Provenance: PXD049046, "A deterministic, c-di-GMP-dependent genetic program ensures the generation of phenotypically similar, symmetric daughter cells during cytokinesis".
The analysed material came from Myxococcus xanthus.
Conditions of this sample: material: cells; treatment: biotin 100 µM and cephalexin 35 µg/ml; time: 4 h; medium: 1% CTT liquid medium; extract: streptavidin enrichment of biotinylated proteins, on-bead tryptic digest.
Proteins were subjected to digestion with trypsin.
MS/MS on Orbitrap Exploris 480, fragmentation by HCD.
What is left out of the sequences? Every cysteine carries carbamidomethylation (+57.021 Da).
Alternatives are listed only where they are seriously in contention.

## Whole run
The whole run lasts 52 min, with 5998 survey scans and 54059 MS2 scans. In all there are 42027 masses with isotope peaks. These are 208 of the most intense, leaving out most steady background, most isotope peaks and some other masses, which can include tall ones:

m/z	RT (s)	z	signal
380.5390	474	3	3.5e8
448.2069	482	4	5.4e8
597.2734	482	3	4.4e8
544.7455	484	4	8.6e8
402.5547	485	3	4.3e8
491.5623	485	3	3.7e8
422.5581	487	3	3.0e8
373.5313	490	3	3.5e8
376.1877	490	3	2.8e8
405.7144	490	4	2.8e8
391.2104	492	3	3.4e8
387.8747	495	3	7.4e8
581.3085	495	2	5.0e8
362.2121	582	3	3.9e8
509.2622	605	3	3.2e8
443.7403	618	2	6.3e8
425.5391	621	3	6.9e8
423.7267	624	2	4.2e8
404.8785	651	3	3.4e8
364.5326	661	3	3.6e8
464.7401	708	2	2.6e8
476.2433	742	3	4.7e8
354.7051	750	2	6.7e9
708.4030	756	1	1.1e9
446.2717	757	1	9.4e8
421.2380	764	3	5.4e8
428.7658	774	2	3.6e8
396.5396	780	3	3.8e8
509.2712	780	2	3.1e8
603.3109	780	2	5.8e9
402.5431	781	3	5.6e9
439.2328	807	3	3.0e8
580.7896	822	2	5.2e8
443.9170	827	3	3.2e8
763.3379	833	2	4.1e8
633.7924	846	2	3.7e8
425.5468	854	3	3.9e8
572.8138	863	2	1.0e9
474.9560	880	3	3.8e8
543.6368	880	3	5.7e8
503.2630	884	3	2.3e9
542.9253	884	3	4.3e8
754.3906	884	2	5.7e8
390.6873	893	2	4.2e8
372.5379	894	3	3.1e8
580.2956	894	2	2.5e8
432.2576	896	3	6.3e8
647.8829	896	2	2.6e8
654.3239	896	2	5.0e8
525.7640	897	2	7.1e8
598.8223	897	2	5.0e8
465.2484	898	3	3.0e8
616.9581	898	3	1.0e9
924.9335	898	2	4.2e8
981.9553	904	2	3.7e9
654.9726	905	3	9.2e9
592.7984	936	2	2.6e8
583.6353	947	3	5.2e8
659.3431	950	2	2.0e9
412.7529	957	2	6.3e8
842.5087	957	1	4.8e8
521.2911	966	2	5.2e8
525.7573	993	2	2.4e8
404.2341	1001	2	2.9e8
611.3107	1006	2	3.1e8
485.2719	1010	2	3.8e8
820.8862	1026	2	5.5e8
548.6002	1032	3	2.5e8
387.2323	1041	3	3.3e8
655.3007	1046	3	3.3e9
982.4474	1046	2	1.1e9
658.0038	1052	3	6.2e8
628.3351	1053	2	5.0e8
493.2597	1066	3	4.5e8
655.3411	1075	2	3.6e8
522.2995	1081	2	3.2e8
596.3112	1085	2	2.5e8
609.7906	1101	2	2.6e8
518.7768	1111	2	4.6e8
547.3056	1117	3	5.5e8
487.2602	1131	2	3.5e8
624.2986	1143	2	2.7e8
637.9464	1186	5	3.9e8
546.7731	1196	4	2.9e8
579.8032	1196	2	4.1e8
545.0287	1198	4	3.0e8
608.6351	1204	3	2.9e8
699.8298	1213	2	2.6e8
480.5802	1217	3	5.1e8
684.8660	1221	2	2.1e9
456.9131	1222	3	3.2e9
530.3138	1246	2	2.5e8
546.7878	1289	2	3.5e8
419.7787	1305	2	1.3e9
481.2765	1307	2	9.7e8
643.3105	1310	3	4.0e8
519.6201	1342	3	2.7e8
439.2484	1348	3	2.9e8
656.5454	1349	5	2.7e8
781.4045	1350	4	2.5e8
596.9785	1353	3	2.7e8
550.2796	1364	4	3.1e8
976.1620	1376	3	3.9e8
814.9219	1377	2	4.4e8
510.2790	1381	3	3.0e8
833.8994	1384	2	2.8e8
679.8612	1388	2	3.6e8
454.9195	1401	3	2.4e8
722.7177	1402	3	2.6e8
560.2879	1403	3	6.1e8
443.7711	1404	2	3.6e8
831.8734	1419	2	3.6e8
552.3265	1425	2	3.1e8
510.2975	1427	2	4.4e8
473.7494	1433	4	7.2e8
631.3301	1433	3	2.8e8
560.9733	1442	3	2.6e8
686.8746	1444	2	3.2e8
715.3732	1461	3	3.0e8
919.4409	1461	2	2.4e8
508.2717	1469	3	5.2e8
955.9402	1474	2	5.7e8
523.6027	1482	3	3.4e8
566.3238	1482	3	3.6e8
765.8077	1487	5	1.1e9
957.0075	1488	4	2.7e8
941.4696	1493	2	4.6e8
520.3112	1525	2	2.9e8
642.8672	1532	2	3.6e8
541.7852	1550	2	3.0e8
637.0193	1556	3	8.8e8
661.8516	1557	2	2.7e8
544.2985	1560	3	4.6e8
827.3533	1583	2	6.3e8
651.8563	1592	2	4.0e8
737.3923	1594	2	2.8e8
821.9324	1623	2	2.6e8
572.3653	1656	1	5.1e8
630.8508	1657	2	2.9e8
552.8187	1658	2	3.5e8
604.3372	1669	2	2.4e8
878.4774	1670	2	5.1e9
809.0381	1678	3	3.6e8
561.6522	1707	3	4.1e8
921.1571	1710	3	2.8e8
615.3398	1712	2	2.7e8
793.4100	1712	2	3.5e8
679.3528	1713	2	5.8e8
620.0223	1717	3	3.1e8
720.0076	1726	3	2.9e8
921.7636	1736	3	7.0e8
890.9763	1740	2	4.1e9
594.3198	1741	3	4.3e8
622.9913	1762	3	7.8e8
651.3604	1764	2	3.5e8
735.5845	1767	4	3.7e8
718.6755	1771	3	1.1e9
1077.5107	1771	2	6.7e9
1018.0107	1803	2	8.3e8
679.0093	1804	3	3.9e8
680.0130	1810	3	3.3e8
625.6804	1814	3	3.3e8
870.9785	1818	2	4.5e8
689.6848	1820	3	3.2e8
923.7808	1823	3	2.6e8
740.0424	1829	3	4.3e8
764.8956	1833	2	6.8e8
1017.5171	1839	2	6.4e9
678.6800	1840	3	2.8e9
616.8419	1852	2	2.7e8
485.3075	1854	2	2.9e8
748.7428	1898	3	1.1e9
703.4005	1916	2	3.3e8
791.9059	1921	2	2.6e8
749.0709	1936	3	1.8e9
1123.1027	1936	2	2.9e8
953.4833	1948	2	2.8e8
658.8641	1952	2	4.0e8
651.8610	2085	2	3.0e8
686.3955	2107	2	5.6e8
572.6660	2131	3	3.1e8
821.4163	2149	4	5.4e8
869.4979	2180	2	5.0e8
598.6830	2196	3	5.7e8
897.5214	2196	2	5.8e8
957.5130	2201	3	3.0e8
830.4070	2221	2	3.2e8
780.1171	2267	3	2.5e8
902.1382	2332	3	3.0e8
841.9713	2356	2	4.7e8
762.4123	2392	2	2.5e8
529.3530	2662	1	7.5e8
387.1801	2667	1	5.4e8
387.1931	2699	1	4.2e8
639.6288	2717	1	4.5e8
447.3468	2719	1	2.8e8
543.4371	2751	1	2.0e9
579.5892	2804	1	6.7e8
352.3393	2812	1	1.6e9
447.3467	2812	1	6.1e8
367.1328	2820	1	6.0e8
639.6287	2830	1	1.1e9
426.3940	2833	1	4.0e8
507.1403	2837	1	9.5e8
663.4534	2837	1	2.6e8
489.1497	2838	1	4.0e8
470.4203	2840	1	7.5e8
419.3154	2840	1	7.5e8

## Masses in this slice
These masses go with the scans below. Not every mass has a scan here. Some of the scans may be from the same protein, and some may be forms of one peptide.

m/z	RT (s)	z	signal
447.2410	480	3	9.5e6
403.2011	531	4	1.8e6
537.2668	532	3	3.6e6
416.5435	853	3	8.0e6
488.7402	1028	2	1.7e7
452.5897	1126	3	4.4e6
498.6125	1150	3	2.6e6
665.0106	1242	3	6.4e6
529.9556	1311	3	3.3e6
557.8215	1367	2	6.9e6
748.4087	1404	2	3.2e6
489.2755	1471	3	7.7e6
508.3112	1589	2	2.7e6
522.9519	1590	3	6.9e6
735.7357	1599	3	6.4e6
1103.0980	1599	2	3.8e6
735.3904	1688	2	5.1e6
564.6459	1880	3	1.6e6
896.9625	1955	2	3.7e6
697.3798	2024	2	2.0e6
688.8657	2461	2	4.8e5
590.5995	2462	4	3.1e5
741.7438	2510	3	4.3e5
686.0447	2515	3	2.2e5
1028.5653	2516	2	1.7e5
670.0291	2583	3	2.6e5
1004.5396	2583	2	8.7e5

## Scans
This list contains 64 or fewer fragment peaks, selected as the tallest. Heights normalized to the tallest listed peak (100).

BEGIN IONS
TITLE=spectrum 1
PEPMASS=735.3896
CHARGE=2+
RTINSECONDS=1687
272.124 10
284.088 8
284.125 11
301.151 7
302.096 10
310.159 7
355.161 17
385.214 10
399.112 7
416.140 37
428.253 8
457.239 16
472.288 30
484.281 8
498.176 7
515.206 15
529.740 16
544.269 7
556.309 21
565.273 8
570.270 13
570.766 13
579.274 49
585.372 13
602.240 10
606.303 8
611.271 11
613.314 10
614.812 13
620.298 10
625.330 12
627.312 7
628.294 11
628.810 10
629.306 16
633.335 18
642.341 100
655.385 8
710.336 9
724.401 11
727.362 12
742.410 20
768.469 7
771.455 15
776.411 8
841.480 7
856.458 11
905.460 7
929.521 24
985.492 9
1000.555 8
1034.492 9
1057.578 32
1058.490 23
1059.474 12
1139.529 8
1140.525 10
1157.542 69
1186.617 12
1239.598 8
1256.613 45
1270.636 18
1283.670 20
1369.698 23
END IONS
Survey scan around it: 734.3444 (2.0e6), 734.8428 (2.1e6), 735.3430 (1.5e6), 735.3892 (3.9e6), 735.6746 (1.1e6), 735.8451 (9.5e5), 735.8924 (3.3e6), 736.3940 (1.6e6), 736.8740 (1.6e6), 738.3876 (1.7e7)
Fragment assignments: 472.29 = y4, 585.37 = y5, 771.46 = y6, 929.52 = y8, 1000.56 = y9, 1057.58 = y10, 1186.62 = y11, 1283.67 = y12, 642.34 = y12(2+), 633.34 = y12-H2O(2+), 284.13 = internal PEG, 355.16 = internal PEGA
Hits:
1) SVPEGAGTWLPSLR	0.99

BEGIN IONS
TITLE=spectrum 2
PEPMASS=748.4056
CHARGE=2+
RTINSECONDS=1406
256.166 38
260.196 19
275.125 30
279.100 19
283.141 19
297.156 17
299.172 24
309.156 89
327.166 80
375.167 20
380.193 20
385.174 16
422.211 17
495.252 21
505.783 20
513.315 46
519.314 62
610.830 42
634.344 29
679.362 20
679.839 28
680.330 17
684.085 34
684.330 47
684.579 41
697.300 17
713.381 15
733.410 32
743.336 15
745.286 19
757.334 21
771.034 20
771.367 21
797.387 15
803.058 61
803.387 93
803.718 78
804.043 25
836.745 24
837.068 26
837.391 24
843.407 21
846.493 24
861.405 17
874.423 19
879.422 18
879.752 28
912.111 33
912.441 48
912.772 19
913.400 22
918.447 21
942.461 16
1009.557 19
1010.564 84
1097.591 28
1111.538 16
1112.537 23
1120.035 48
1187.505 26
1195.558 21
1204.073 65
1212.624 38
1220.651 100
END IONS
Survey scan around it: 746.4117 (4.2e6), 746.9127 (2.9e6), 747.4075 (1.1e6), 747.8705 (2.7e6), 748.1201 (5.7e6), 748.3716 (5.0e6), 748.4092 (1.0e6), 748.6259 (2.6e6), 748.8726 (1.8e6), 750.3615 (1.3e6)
Fragment assignments: 513.32 = y5, 1010.56 = y10, 505.78 = y10(2+), 1097.59 = y11, 1212.62 = y12
Hits:
1) LAVDSPTGEIPGALR	0.90

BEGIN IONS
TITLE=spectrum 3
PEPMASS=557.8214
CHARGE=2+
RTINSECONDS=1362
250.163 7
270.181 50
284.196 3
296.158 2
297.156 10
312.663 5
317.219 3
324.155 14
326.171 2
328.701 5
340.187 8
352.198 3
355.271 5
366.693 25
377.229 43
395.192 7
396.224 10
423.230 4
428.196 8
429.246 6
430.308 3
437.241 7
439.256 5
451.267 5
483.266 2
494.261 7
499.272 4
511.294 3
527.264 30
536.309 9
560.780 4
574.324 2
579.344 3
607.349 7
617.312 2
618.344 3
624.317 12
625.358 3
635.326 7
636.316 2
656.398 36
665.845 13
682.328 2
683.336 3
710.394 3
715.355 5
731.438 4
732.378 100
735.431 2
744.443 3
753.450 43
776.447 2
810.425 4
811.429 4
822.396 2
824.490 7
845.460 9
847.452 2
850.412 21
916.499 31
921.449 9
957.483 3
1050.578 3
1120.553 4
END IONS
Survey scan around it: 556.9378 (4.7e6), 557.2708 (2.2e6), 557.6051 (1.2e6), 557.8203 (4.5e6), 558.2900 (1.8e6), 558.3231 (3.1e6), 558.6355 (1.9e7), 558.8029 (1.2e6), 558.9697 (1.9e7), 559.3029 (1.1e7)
Fragment assignments: 635.33 = y5, 732.38 = y6, 366.69 = y6(2+), 845.46 = y7, 423.23 = y7(2+), 916.50 = y8, 270.18 = b3, 715.36 = y6-NH3, 284.20 = internal VAL
Hits:
1) VVALPGFQQR	0.90
Probable second peptide in the scan: VPAQMPPEAPPELVAK, charge 3, m/z 558.64; its peaks: 317.22 = y3, 396.22 = b4, 527.26 = b5, 624.32 = b6, 656.40 = y6, 753.45 = y7, 824.49 = y8, 850.41 = b8, 921.45 = b9, 1050.58 = y10

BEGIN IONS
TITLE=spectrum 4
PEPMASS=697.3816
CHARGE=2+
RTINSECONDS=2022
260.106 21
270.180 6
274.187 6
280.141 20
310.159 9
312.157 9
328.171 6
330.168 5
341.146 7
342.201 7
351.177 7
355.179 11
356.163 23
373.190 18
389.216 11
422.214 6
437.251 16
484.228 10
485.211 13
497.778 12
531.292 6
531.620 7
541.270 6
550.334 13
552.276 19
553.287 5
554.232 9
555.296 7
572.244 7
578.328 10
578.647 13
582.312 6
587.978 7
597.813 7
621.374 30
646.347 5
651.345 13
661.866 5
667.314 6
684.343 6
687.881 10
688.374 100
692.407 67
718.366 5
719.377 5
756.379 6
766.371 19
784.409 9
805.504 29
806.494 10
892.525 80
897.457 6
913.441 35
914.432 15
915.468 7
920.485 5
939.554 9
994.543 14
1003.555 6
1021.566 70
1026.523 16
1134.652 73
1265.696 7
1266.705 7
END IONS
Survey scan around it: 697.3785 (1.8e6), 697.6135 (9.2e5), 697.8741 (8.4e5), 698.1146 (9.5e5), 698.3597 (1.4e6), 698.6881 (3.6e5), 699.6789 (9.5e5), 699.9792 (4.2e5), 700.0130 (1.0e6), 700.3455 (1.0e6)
Fragment assignments: 274.19 = y2, 437.25 = y3, 550.33 = y4, 621.37 = y5, 692.41 = y6, 892.53 = y8, 1021.57 = y9, 1134.65 = y10, 1265.70 = y11, 260.11 = b2, 373.19 = b3, 1003.56 = y9-H2O, 355.18 = b3-H2O, 356.16 = b3-NH3, 484.23 = b4-H2O, 485.21 = b4-NH3, 572.24 = b5-NH3, 684.34 = b6-H2O, 688.37 = precursor-H2O(2+), 312.16 = internal LES-H2O, 330.17 = internal LES, 1266.71 = y11+i
Hits:
1) QMLESLAALYVR	0.99
Probable second peptide in the scan: AAHAAGLTHHNIKPENVLFDVYGNAK, charge 4, m/z 697.61; its peaks: 280.14 = b3, 351.18 = b4, 389.22 = y4, 422.21 = b5, 552.28 = y5, 651.35 = y6, 766.37 = y7, 913.44 = y8, 1026.52 = y9

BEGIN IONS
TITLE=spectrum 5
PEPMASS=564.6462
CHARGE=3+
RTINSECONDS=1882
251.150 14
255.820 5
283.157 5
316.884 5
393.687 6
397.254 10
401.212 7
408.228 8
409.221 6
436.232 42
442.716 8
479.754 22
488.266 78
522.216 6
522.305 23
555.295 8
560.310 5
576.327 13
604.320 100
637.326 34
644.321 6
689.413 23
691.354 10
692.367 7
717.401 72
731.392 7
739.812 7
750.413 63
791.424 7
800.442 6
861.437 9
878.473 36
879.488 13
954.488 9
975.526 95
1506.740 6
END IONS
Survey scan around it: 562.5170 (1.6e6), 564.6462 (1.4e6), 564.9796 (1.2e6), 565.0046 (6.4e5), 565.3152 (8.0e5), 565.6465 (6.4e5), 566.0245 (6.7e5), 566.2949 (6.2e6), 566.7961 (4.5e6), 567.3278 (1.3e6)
Fragment assignments: 409.22 = y3, 522.31 = y4, 637.33 = y5, 750.41 = y6, 878.47 = y7, 975.53 = y8, 488.27 = y8(2+), 251.15 = b2, 436.23 = b5, 604.32 = b7, 717.40 = b8, 861.44 = y7-NH3, 479.75 = y8-NH3(2+), 576.33 = a7, 689.41 = a8
Hits:
1) HLGGAPALPQLDLSFR	0.99

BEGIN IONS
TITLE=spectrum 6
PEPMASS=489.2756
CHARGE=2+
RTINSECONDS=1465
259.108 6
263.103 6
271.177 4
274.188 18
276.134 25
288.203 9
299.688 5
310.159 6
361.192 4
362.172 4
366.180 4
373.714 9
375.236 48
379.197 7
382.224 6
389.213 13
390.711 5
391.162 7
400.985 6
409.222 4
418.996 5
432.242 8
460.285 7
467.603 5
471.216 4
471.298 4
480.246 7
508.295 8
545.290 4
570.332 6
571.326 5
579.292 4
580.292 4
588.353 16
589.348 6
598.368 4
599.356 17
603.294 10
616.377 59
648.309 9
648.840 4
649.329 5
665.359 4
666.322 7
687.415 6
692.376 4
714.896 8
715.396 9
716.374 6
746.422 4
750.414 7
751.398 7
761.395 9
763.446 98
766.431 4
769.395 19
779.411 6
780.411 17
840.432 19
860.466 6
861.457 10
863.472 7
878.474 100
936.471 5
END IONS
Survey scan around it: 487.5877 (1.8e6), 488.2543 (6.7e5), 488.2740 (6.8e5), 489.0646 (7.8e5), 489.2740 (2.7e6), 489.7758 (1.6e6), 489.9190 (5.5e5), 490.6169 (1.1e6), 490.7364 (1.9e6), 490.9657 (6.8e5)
Fragment assignments: 288.20 = y2, 375.24 = y3, 616.38 = y5, 763.45 = y6, 382.22 = y6(2+), 878.47 = y7, 362.17 = b3, 271.18 = y2-NH3, 471.30 = y4-NH3, 598.37 = y5-H2O, 599.36 = y5-NH3, 299.69 = y5-H2O(2+), 746.42 = y6-NH3, 373.71 = y6-NH3(2+), 860.47 = y7-H2O, 861.46 = y7-NH3, 263.10 = internal DF, 276.13 = internal FQ, 391.16 = internal DFQ
Hits:
1) VDFQLSIR	0.99
Probable second peptide in the scan: EVHAAASLVQTLAR, charge 3, m/z 489.28; its peaks: 366.18 = b3, 460.29 = y4, 579.29 = b6, 666.32 = b7, 687.42 = y6, 779.41 = b8

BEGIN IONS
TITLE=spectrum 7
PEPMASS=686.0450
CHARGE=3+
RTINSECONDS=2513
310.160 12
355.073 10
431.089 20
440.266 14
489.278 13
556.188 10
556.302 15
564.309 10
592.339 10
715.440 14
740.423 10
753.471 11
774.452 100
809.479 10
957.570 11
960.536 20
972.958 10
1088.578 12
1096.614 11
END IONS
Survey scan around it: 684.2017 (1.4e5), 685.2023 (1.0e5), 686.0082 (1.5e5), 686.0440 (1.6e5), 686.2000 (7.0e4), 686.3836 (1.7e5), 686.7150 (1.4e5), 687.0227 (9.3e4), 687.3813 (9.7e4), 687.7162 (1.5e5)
Fragment assignments: 564.31 = y4, 774.45 = y6, 960.54 = y7, 1088.58 = y8, 556.30 = b5, 740.42 = b7
Hits:
1) LSQQVLALDQWPLFELR	0.90

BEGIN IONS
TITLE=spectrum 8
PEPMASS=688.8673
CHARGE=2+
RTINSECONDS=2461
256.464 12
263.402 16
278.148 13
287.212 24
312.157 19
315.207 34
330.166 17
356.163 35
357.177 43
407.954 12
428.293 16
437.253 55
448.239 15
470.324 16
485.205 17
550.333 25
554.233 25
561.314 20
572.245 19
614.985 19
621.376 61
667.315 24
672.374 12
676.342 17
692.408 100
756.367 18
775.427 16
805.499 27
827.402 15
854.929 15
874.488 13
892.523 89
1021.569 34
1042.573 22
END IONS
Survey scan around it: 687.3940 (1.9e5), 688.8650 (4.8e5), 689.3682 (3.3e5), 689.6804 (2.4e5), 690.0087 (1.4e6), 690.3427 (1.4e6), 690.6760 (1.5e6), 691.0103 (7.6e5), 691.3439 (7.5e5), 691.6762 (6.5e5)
Compared with scan 4, this peptide measures about 17.03 Da lighter. The peaks in common include scan 4's y3, y4, y5, y6, y8 and y9. Moved by the same mass: that scan's b3 to 356.16.
Fragment assignments: 437.25 = y3, 550.33 = y4, 621.38 = y5, 692.41 = y6, 805.50 = y7, 892.52 = y8, 1021.57 = y9, 356.16 = b3, 485.21 = b4, 572.25 = b5, 756.37 = b7, 827.40 = b8, 554.23 = b5-H2O, 667.32 = b6-H2O, 312.16 = internal LES-H2O, 330.17 = internal LES
Hits:
1) [-17.0265]-QMLESLAALYVR	0.99

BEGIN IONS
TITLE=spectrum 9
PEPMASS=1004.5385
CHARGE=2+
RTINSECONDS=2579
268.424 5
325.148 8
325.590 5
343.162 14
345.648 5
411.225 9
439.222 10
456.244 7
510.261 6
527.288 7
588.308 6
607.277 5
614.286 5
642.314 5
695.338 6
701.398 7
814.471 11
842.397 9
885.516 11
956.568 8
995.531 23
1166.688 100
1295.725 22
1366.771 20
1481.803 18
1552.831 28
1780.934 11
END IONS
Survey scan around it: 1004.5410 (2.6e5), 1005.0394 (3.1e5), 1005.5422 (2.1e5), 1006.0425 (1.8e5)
Fragment assignments: 588.31 = y5, 701.40 = y6, 814.47 = y7, 885.52 = y8, 956.57 = y9, 1166.69 = y11, 1295.73 = y12, 1366.77 = y13, 1481.80 = y14, 1552.83 = y15, 1780.93 = y17, 343.16 = b3, 456.24 = b4, 527.29 = b5, 642.31 = b6, 842.40 = b8, 325.15 = b3-H2O, 439.22 = b4-NH3, 510.26 = b5-NH3, 695.34 = b7-H2O, 995.53 = precursor-H2O(2+), 411.23 = internal AEPL
Hits:
1) QVDIADAEPLAALLNEVAR	0.99

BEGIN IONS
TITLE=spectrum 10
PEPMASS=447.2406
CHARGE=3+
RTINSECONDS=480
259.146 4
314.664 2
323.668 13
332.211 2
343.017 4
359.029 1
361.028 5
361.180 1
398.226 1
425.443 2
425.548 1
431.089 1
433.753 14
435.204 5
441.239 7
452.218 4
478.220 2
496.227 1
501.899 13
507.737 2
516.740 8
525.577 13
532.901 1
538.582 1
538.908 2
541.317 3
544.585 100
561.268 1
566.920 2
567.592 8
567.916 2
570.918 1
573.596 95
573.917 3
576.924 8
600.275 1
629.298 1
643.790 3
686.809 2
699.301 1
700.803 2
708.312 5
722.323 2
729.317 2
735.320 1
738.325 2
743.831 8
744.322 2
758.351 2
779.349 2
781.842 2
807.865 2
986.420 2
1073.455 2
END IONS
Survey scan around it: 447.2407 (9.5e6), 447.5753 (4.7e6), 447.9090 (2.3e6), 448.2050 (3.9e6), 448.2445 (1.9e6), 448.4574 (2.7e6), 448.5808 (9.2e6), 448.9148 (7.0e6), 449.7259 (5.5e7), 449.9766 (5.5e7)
Fragment assignments: 433.75 = y9(2+), 541.32 = y11(2+), 441.24 = precursor-H2O(3+)
Hits:
1) EESKPAAAARPGR	0.60

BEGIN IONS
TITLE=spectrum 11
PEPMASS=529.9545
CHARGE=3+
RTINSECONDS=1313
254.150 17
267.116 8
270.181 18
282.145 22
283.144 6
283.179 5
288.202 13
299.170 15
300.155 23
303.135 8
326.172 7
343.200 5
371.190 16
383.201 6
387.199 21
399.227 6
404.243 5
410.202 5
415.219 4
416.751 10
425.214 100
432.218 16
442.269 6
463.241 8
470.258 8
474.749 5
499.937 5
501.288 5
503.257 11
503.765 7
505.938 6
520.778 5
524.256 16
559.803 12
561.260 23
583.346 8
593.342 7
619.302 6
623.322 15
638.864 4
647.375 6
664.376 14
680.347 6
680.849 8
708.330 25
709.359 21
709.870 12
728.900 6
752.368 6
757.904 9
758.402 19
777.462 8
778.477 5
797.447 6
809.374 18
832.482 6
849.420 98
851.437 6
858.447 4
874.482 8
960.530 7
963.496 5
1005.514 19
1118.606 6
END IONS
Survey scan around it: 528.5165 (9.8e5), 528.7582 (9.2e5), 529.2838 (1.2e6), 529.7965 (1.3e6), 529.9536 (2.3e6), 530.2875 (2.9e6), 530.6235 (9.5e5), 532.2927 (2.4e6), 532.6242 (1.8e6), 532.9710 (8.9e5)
Fragment assignments: 387.20 = y3, 524.26 = y4, 623.32 = y5, 752.37 = y6, 849.42 = y7, 425.21 = y7(2+), 474.75 = y8(2+), 1005.51 = y9, 503.26 = y9(2+), 1118.61 = y10, 559.80 = y10(2+), 371.19 = b4, 470.26 = b5, 583.35 = b6, 343.20 = a4, 254.15 = internal GVP, 270.18 = internal VLG, 282.15 = internal VAE-H2O, 300.16 = internal VAE, 326.17 = internal VPE
Hits:
1) AVAEVLGVPEVHPDR	0.99

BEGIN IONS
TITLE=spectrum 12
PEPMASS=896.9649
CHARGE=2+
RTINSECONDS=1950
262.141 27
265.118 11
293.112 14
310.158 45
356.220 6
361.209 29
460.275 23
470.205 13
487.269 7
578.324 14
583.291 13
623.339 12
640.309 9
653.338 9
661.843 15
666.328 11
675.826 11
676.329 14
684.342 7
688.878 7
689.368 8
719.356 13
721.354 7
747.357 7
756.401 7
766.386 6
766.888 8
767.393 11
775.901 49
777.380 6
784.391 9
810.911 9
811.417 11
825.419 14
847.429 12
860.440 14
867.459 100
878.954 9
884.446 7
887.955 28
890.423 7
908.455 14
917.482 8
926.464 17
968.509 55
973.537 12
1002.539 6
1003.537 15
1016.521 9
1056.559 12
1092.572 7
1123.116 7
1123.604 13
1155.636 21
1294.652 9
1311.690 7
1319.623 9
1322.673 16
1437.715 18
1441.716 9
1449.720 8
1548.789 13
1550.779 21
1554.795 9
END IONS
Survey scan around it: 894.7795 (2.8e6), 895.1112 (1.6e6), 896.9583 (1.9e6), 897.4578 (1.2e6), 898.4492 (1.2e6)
Fragment assignments: 262.14 = y2, 361.21 = y3, 460.28 = y4, 623.34 = y5, 867.46 = y7, 968.51 = y8, 1322.67 = y9, 661.84 = y9(2+), 1437.72 = y10, 719.36 = y10(2+), 1550.78 = y11, 775.90 = y11(2+), 356.22 = b3, 825.42 = b5, 926.46 = b6, 766.39 = b11(2+), 653.34 = y9-NH3(2+), 766.89 = y11-H2O(2+), 767.39 = y11-NH3(2+), 908.46 = b6-H2O, 887.96 = precursor-H2O(2+), 470.21 = internal DK[+226.0776], 583.29 = internal LDK[+226.0776], 684.34 = internal LDK[+226.0776]T, 721.35 = internal PFYVVD
Hits:
1) LELDK[+226.0776]TPFYVVDK	0.90

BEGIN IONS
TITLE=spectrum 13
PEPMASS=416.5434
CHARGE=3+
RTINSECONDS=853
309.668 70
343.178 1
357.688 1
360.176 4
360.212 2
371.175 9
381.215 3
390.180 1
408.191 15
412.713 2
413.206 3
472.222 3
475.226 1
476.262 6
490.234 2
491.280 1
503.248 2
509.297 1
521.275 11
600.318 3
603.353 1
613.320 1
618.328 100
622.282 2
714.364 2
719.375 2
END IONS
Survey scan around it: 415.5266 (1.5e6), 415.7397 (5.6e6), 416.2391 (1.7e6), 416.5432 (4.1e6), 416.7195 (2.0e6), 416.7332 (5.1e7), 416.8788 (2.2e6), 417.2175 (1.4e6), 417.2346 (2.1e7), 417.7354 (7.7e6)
Fragment assignments: 476.26 = y4, 613.32 = y5, 714.36 = y6, 357.69 = y6(2+), 503.25 = y8(2+), 412.71 = y7-H2O(2+), 413.21 = y7-NH3(2+)
Hits:
1) ELYQTHPGFR	0.90

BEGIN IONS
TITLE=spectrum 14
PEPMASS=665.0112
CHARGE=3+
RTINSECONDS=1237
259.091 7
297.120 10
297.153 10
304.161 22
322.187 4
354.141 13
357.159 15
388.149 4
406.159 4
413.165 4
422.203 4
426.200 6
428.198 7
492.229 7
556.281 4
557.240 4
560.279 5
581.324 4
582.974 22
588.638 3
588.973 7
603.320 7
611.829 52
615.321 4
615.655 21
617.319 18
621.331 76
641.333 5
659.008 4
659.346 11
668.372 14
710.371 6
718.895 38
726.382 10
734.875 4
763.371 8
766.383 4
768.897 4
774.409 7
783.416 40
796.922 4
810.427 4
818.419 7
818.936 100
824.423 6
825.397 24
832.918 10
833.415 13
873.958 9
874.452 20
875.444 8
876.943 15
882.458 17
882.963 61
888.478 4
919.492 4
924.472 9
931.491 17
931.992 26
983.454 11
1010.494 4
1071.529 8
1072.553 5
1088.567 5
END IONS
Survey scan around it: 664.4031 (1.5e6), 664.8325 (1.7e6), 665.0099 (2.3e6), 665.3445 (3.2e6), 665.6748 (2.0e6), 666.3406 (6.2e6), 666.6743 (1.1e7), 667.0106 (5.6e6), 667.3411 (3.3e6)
Fragment assignments: 304.16 = y2, 783.42 = y6, 611.83 = y10(2+), 668.37 = y11(2+), 718.90 = y12(2+), 818.94 = y14(2+), 882.96 = y15(2+), 931.49 = y16(2+), 621.33 = y16(3+), 357.16 = b3, 428.20 = b4, 557.24 = b5, 766.38 = y6-NH3, 603.32 = y10-NH3(2+), 774.41 = y13-H2O(2+), 810.43 = y14-NH3(2+), 873.96 = y15-H2O(2+), 874.45 = y15-NH3(2+), 659.01 = precursor-H2O(3+), 259.09 = internal EE, 297.15 = internal PQA, 426.20 = internal PQAE, 931.99 = y16(2+)+i
Hits:
1) MPQAETLPQITPRPEER	0.99

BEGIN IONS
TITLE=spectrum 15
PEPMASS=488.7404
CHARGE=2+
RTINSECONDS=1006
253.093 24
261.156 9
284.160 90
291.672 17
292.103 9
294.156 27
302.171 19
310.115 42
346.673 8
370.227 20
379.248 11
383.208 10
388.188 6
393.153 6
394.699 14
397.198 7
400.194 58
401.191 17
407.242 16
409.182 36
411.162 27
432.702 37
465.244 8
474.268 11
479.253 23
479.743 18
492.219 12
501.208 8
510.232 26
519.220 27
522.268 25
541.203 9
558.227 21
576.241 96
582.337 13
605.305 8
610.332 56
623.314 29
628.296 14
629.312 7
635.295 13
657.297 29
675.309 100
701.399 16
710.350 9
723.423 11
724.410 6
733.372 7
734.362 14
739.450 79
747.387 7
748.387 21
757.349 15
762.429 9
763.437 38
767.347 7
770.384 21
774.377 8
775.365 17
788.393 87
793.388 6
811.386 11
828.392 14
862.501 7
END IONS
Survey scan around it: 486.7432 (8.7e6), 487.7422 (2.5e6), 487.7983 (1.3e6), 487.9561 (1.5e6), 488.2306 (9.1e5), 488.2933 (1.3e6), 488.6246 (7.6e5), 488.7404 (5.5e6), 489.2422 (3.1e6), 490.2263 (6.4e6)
Fragment assignments: no assignments
Hits: no reliable match

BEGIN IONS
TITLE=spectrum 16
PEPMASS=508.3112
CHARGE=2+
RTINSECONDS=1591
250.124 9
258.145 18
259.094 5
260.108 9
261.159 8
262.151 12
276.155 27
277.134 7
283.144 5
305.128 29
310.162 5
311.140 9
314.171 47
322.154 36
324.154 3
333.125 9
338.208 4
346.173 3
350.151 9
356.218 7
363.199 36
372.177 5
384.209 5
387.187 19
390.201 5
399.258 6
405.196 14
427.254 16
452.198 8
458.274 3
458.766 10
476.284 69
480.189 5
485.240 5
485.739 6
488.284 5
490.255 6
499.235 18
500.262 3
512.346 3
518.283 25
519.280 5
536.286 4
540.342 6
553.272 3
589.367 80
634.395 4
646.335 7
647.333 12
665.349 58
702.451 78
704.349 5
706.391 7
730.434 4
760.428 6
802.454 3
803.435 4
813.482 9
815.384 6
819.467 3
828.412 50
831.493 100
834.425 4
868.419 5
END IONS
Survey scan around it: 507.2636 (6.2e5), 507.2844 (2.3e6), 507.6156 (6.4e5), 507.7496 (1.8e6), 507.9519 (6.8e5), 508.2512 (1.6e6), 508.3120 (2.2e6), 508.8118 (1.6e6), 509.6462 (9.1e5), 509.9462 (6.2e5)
Fragment assignments: 262.15 = y2, 363.20 = y3, 476.28 = y4, 589.37 = y5, 702.45 = y6, 831.49 = y7, 314.17 = b3, 427.25 = b4, 540.34 = b5, 346.17 = y3-NH3, 458.27 = y4-H2O, 813.48 = y7-H2O, 399.26 = a4, 512.35 = a5, 338.21 = internal LEL-H2O, 356.22 = internal LEL
Hits:
1) ALELLLTSR	0.99
Probable second peptide in the scan: WYFLEEK, charge 2, m/z 507.75; its peaks: 276.16 = y2, 350.15 = b2, 405.20 = y3, 518.28 = y4, 665.35 = y5, 828.41 = y6

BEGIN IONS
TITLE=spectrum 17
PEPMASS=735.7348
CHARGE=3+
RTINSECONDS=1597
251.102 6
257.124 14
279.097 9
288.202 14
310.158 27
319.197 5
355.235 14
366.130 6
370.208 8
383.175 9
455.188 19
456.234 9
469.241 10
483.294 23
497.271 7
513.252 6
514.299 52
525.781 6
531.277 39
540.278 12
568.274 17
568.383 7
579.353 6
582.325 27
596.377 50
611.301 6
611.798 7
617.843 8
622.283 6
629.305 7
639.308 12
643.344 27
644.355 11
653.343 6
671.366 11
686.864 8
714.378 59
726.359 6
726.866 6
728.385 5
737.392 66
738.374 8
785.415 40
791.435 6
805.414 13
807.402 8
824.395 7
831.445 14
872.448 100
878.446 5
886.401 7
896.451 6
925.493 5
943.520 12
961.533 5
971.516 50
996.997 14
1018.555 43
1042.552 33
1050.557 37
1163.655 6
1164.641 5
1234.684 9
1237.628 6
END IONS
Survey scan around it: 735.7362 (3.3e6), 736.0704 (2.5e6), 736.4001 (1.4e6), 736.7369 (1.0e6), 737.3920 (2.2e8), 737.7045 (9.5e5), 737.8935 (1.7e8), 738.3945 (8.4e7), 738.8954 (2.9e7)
Fragment assignments: 288.20 = y2, 514.30 = y4, 643.34 = y5, 714.38 = y6, 785.42 = y7, 872.45 = y8, 971.52 = y9, 1042.55 = y10, 805.41 = y16(2+), 355.24 = b3, 483.29 = b4, 596.38 = b5, 1050.56 = b10, 1234.68 = b12, 497.27 = y4-NH3, 579.35 = b5-NH3, 568.38 = a5, 257.12 = internal QQ, 370.21 = internal IQQ, 455.19 = internal PEGGN, 568.27 = internal PEGGNI
Hits:
1) LIQQLPEGGNIAVSAAEPELR	0.99

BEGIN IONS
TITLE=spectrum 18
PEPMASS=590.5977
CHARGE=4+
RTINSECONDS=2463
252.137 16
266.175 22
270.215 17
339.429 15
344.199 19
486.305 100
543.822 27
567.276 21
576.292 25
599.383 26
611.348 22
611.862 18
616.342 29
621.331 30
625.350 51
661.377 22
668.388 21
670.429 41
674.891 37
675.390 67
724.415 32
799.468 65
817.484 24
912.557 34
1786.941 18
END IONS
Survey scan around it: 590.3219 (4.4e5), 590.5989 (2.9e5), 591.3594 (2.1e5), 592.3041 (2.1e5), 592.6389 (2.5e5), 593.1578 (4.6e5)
Fragment assignments: 486.31 = y4, 599.38 = y5, 670.43 = y6, 799.47 = y7, 912.56 = y8, 817.48 = b7, 543.82 = b10(2+), 625.35 = b11(2+), 674.89 = b12(2+), 724.42 = b13(2+), 616.34 = b11-H2O(2+)
Hits:
1) KLPEHLVPATYVVLEALPLTR	0.90

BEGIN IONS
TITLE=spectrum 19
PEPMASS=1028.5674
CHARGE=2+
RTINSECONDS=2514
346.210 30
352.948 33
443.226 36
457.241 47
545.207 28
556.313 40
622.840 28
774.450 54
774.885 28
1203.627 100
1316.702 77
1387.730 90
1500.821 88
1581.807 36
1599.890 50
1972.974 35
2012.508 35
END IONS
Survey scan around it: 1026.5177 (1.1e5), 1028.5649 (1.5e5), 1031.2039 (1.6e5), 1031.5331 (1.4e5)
Fragment assignments: 774.45 = y6, 1203.63 = y9, 1316.70 = y10, 1387.73 = y11, 1500.82 = y12, 1599.89 = y13, 457.24 = b4, 556.31 = b5, 443.23 = internal SQQV
Hits:
1) LSQQVLALDQWPLFELR	0.90

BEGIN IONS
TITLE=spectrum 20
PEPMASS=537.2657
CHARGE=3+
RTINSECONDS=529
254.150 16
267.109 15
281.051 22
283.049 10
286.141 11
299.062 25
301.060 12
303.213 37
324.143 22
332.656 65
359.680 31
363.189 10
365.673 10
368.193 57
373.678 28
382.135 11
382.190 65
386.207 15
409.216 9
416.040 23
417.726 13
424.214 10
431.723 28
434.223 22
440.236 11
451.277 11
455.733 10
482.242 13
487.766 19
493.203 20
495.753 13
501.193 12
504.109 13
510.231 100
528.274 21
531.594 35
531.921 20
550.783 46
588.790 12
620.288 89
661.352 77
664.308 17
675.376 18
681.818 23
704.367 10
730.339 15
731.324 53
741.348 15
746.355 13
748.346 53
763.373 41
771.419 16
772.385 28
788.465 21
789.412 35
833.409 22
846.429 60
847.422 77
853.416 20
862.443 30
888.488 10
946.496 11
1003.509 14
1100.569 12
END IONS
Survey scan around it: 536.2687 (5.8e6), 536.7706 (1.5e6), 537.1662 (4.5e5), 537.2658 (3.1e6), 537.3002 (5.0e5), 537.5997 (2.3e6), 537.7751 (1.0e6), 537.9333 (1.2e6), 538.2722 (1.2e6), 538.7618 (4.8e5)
Fragment assignments: 363.19 = y3, 434.22 = y4, 620.29 = y6, 748.35 = y7, 847.42 = y8, 424.21 = y8(2+), 946.50 = y9, 1003.51 = y10, 1100.57 = y11, 550.78 = y11(2+), 741.35 = y14(2+), 510.23 = b4, 664.31 = b6, 332.66 = b6(2+), 763.37 = b7, 382.19 = b7(2+), 862.44 = b8, 431.72 = b8(2+), 495.75 = b9(2+), 588.79 = b11(2+), 681.82 = b13(2+), 730.34 = y7-H2O, 731.32 = y7-NH3, 365.67 = y7-H2O(2+), 493.20 = b4-NH3, 324.14 = b6-NH3(2+), 746.36 = b7-NH3, 373.68 = b7-NH3(2+), 531.59 = precursor-NH3(3+), 254.15 = internal PGV, 267.11 = internal EH, 382.14 = internal DEH
Hits:
1) KDEHPGVVQGEADTK	0.99

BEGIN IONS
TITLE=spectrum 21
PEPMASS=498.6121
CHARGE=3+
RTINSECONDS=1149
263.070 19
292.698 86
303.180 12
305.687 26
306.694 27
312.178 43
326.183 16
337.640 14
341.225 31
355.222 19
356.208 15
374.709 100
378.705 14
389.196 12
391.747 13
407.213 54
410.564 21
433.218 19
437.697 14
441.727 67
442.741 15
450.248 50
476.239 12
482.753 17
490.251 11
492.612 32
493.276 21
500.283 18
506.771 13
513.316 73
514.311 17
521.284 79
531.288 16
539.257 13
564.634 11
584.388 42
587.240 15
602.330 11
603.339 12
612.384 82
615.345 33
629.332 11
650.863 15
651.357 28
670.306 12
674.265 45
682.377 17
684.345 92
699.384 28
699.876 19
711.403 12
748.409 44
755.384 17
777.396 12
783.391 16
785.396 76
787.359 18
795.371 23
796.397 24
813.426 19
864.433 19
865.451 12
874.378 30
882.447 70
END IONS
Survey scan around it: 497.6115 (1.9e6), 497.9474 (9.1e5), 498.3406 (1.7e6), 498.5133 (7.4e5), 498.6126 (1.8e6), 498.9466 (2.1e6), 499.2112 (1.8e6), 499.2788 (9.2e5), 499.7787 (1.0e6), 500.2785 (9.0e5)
Fragment assignments: 303.18 = y2, 450.25 = y3, 521.28 = y4, 684.35 = y5, 785.40 = y6, 882.45 = y7, 441.73 = y7(2+), 513.32 = b4, 612.38 = b5, 306.69 = b5(2+), 355.22 = b6(2+), 433.22 = y3-NH3, 864.43 = y7-H2O, 482.75 = y8-NH3(2+), 651.36 = b11-H2O(2+), 584.39 = a5, 492.61 = precursor-H2O(3+)
Hits:
1) RKVEVPTYAFQR	0.99

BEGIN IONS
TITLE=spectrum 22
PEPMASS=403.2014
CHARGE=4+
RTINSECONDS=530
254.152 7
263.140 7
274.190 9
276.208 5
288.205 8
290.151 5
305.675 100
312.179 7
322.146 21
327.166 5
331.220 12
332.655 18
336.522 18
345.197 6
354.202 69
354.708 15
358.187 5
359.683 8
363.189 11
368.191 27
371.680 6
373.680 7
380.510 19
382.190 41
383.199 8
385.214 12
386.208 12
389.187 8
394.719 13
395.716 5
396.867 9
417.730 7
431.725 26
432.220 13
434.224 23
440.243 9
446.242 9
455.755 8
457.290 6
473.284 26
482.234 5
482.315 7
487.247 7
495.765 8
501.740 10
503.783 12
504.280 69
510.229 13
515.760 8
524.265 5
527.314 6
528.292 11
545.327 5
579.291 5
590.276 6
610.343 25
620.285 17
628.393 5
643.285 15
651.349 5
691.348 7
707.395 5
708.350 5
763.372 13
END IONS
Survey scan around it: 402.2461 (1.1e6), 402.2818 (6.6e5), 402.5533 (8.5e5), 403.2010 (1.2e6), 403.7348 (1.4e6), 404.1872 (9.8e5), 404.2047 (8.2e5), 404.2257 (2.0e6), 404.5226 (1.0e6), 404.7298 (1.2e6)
The same neutral mass as scan 20, in a different charge state and at about the same time. The peaks in common include that scan's b4, b6(2+), b7, b7(2+), b8(2+), y3, y4 and y6.
Fragment assignments: 363.19 = y3, 434.22 = y4, 620.29 = y6, 510.23 = b4, 332.66 = b6(2+), 763.37 = b7, 382.19 = b7(2+), 431.73 = b8(2+), 524.27 = b10(2+), 373.68 = b7-NH3(2+), 482.23 = a4
Hits:
1) KDEHPGVVQGEADTK	0.99

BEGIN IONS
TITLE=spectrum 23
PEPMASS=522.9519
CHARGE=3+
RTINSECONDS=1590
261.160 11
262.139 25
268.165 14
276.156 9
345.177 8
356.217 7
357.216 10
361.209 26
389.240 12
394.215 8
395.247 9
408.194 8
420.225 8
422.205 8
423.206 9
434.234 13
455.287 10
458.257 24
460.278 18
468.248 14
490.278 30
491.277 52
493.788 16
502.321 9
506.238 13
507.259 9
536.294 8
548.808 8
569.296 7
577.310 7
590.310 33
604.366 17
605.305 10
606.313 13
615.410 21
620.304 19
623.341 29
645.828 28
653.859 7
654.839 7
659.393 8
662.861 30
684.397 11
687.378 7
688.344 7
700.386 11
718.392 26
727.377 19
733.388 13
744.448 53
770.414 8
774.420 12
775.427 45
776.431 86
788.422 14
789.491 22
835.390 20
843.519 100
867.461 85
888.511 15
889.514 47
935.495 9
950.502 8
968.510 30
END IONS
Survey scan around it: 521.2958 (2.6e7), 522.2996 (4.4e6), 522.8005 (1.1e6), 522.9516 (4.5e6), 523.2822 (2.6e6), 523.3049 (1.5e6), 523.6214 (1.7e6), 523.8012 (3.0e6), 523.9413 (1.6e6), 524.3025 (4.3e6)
Against scan 12, the neutral mass is about 226.08 Da lighter. Recurring here: scan 12's b3, y2, y3, y4, y5, y7 and y8. Moved by the same mass, divided by the ion's charge: scan 12's b6 to 700.39, y9(2+) to 548.81, y10(2+) to 606.31, y11(2+) to 662.86.
Fragment assignments: 262.14 = y2, 361.21 = y3, 460.28 = y4, 623.34 = y5, 770.41 = y6, 867.46 = y7, 434.23 = y7(2+), 968.51 = y8, 548.81 = y9(2+), 606.31 = y10(2+), 662.86 = y11(2+), 727.38 = y12(2+), 356.22 = b3, 700.39 = b6, 950.50 = y8-H2O, 653.86 = y11-H2O(2+), 345.18 = internal DKT, 357.22 = internal LDK, 408.19 = internal PFY, 507.26 = internal PFYV
Hits:
1) LELDKTPFYVVDK	0.99
Probable second peptide in the scan: AMVELLIEK, charge 2, m/z 523.30; its peaks: 276.16 = y2, 389.24 = y3, 502.32 = y4, 615.41 = y5, 744.45 = y6, 843.52 = y7

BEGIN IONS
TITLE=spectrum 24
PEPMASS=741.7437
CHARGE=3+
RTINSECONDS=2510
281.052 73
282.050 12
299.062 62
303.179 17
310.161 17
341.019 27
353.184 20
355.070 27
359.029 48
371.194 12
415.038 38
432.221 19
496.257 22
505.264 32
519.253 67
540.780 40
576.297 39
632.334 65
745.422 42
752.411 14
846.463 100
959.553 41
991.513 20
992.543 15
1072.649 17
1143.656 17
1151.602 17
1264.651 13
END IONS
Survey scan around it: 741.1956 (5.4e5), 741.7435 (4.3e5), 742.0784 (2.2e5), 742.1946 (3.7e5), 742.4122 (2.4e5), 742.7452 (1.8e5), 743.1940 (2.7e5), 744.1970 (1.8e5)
Fragment assignments: 303.18 = y2, 432.22 = y3, 519.25 = y4, 632.33 = y5, 745.42 = y6, 846.46 = y7, 959.55 = y8, 1072.65 = y9, 1143.66 = y10, 371.19 = b3, 505.26 = b7(2+), 540.78 = b8(2+), 1151.60 = b9, 576.30 = b9(2+), 1264.65 = b10, 353.18 = b3-H2O, 991.51 = b7-H2O, 496.26 = b7-H2O(2+)
Hits:
1) EQLVANK[+226.0776]AALLTLLSEQR	0.90

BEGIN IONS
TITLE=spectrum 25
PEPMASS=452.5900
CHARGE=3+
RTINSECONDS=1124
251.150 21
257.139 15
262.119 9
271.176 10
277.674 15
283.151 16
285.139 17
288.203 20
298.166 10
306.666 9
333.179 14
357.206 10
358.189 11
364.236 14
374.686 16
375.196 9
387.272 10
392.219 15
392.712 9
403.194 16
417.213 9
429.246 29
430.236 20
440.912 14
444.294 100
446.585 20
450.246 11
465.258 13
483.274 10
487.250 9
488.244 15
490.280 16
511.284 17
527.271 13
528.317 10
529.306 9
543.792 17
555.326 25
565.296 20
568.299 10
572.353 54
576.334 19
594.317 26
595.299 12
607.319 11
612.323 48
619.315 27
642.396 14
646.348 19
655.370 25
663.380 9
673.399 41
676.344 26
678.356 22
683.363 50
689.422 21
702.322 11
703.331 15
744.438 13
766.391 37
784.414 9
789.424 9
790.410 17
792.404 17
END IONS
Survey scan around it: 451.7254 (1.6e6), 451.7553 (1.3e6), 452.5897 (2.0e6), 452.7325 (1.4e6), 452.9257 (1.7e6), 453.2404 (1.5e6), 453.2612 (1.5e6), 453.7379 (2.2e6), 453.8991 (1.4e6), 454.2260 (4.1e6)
Fragment assignments: 288.20 = y2, 387.27 = y3, 444.29 = y4, 572.35 = y5, 673.40 = y6, 744.44 = y7, 511.28 = b4, 612.32 = b5, 306.67 = b5(2+), 683.36 = b6, 784.41 = b7, 392.71 = b7(2+), 271.18 = y2-NH3, 555.33 = y5-NH3, 594.32 = b5-H2O, 595.30 = b5-NH3, 333.18 = b6-H2O(2+), 655.37 = a6, 446.59 = precursor-H2O(3+)
Hits:
1) ARPWTATQGVLR	0.99

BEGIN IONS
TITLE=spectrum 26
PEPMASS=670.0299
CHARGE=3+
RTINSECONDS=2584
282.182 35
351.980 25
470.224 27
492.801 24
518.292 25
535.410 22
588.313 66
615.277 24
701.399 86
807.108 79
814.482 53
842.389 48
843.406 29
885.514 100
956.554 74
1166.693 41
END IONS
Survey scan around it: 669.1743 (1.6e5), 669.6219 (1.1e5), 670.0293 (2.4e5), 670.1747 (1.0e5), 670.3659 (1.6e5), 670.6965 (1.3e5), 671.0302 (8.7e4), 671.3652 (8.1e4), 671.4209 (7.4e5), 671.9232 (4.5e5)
The same neutral mass as scan 9, at another charge and at about the same time. The peaks in common include that scan's b8, y5, y6, y7, y8, y9 and y11.
Fragment assignments: 588.31 = y5, 701.40 = y6, 814.48 = y7, 885.51 = y8, 956.55 = y9, 1166.69 = y11, 842.39 = b8, 282.18 = internal PLA
Hits:
1) QVDIADAEPLAALLNEVAR	0.90

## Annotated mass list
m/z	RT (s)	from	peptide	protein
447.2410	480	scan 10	EESKPAAAARPGR (uncertain)	Non-ribosomal peptide synthase/polyketide synthase (Q1D4E9), if the peptide is right
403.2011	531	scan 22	KDEHPGVVQGEADTK	Non-ribosomal peptide synthase/polyketide synthase (Q1D4E9)
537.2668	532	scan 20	KDEHPGVVQGEADTK	Non-ribosomal peptide synthase/polyketide synthase (Q1D4E9)
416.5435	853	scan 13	ELYQTHPGFR	Non-ribosomal peptide synthase/polyketide synthase (Q1D4E9)
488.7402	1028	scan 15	unlabelled	-
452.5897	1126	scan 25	ARPWTATQGVLR	Non-ribosomal peptide synthase/polyketide synthase (Q1D4E9)
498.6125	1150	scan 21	RKVEVPTYAFQR	Non-ribosomal peptide synthase/polyketide synthase (Q1D4E9)
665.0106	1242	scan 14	MPQAETLPQITPRPEER	Non-ribosomal peptide synthase/polyketide synthase (Q1D4E9)
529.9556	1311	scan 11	AVAEVLGVPEVHPDR	Non-ribosomal peptide synthase/polyketide synthase (Q1D4E9)
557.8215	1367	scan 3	VVALPGFQQR	Non-ribosomal peptide synthase/polyketide synthase (Q1D4E9)
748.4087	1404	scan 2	LAVDSPTGEIPGALR	Non-ribosomal peptide synthase/polyketide synthase (Q1D4E9)
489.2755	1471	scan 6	VDFQLSIR	Non-ribosomal peptide synthase/polyketide synthase (Q1D4E9)
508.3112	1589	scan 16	ALELLLTSR	Non-ribosomal peptide synthase/polyketide synthase (Q1D4E9)
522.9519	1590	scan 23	LELDKTPFYVVDK	Non-ribosomal peptide synthase/polyketide synthase (Q1D4E9)
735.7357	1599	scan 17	LIQQLPEGGNIAVSAAEPELR	Non-ribosomal peptide synthase/polyketide synthase (Q1D4E9)
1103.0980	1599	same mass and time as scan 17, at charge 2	LIQQLPEGGNIAVSAAEPELR	Non-ribosomal peptide synthase/polyketide synthase (Q1D4E9)
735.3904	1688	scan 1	SVPEGAGTWLPSLR	Non-ribosomal peptide synthase/polyketide synthase (Q1D4E9)
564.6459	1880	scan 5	HLGGAPALPQLDLSFR	Non-ribosomal peptide synthase/polyketide synthase (Q1D4E9)
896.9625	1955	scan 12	LELDK[+226.0776]TPFYVVDK	Non-ribosomal peptide synthase/polyketide synthase (Q1D4E9)
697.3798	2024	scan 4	QMLESLAALYVR	Non-ribosomal peptide synthase/polyketide synthase (Q1D4E9)
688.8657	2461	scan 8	[-17.0265]-QMLESLAALYVR	Non-ribosomal peptide synthase/polyketide synthase (Q1D4E9)
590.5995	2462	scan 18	KLPEHLVPATYVVLEALPLTR	Non-ribosomal peptide synthase/polyketide synthase (Q1D4E9)
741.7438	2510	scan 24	EQLVANK[+226.0776]AALLTLLSEQR	Non-ribosomal peptide synthase/polyketide synthase (Q1D4E9)
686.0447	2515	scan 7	LSQQVLALDQWPLFELR	Non-ribosomal peptide synthase/polyketide synthase (Q1D4E9)
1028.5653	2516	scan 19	LSQQVLALDQWPLFELR	Non-ribosomal peptide synthase/polyketide synthase (Q1D4E9)
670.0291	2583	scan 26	QVDIADAEPLAALLNEVAR	Non-ribosomal peptide synthase/polyketide synthase (Q1D4E9)
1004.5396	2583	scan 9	QVDIADAEPLAALLNEVAR	Non-ribosomal peptide synthase/polyketide synthase (Q1D4E9)

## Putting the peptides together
- Scans 1, 2, 3, 4, 5, 6, 7, 8, 9, 11, 12, 13, 14, 16, 17, 18, 19, 20, 21, 22, 23, 24, 25 and 26: 19 peptides of Non-ribosomal peptide synthase/polyketide synthase (MXAN_4299, Q1D4E9). These scans cover residues 24-73, 132-141, 175-191, 229-244, 934-941, 1001-1021, 1067-1081, 1530-1554, 1660-1674, 1696-1705, 1800-1820, 1961-1974, 1982-1993, 2009-2020, 2643-2661 and 2792-2800 of its 2973 residues. Scan 10 may belong here too.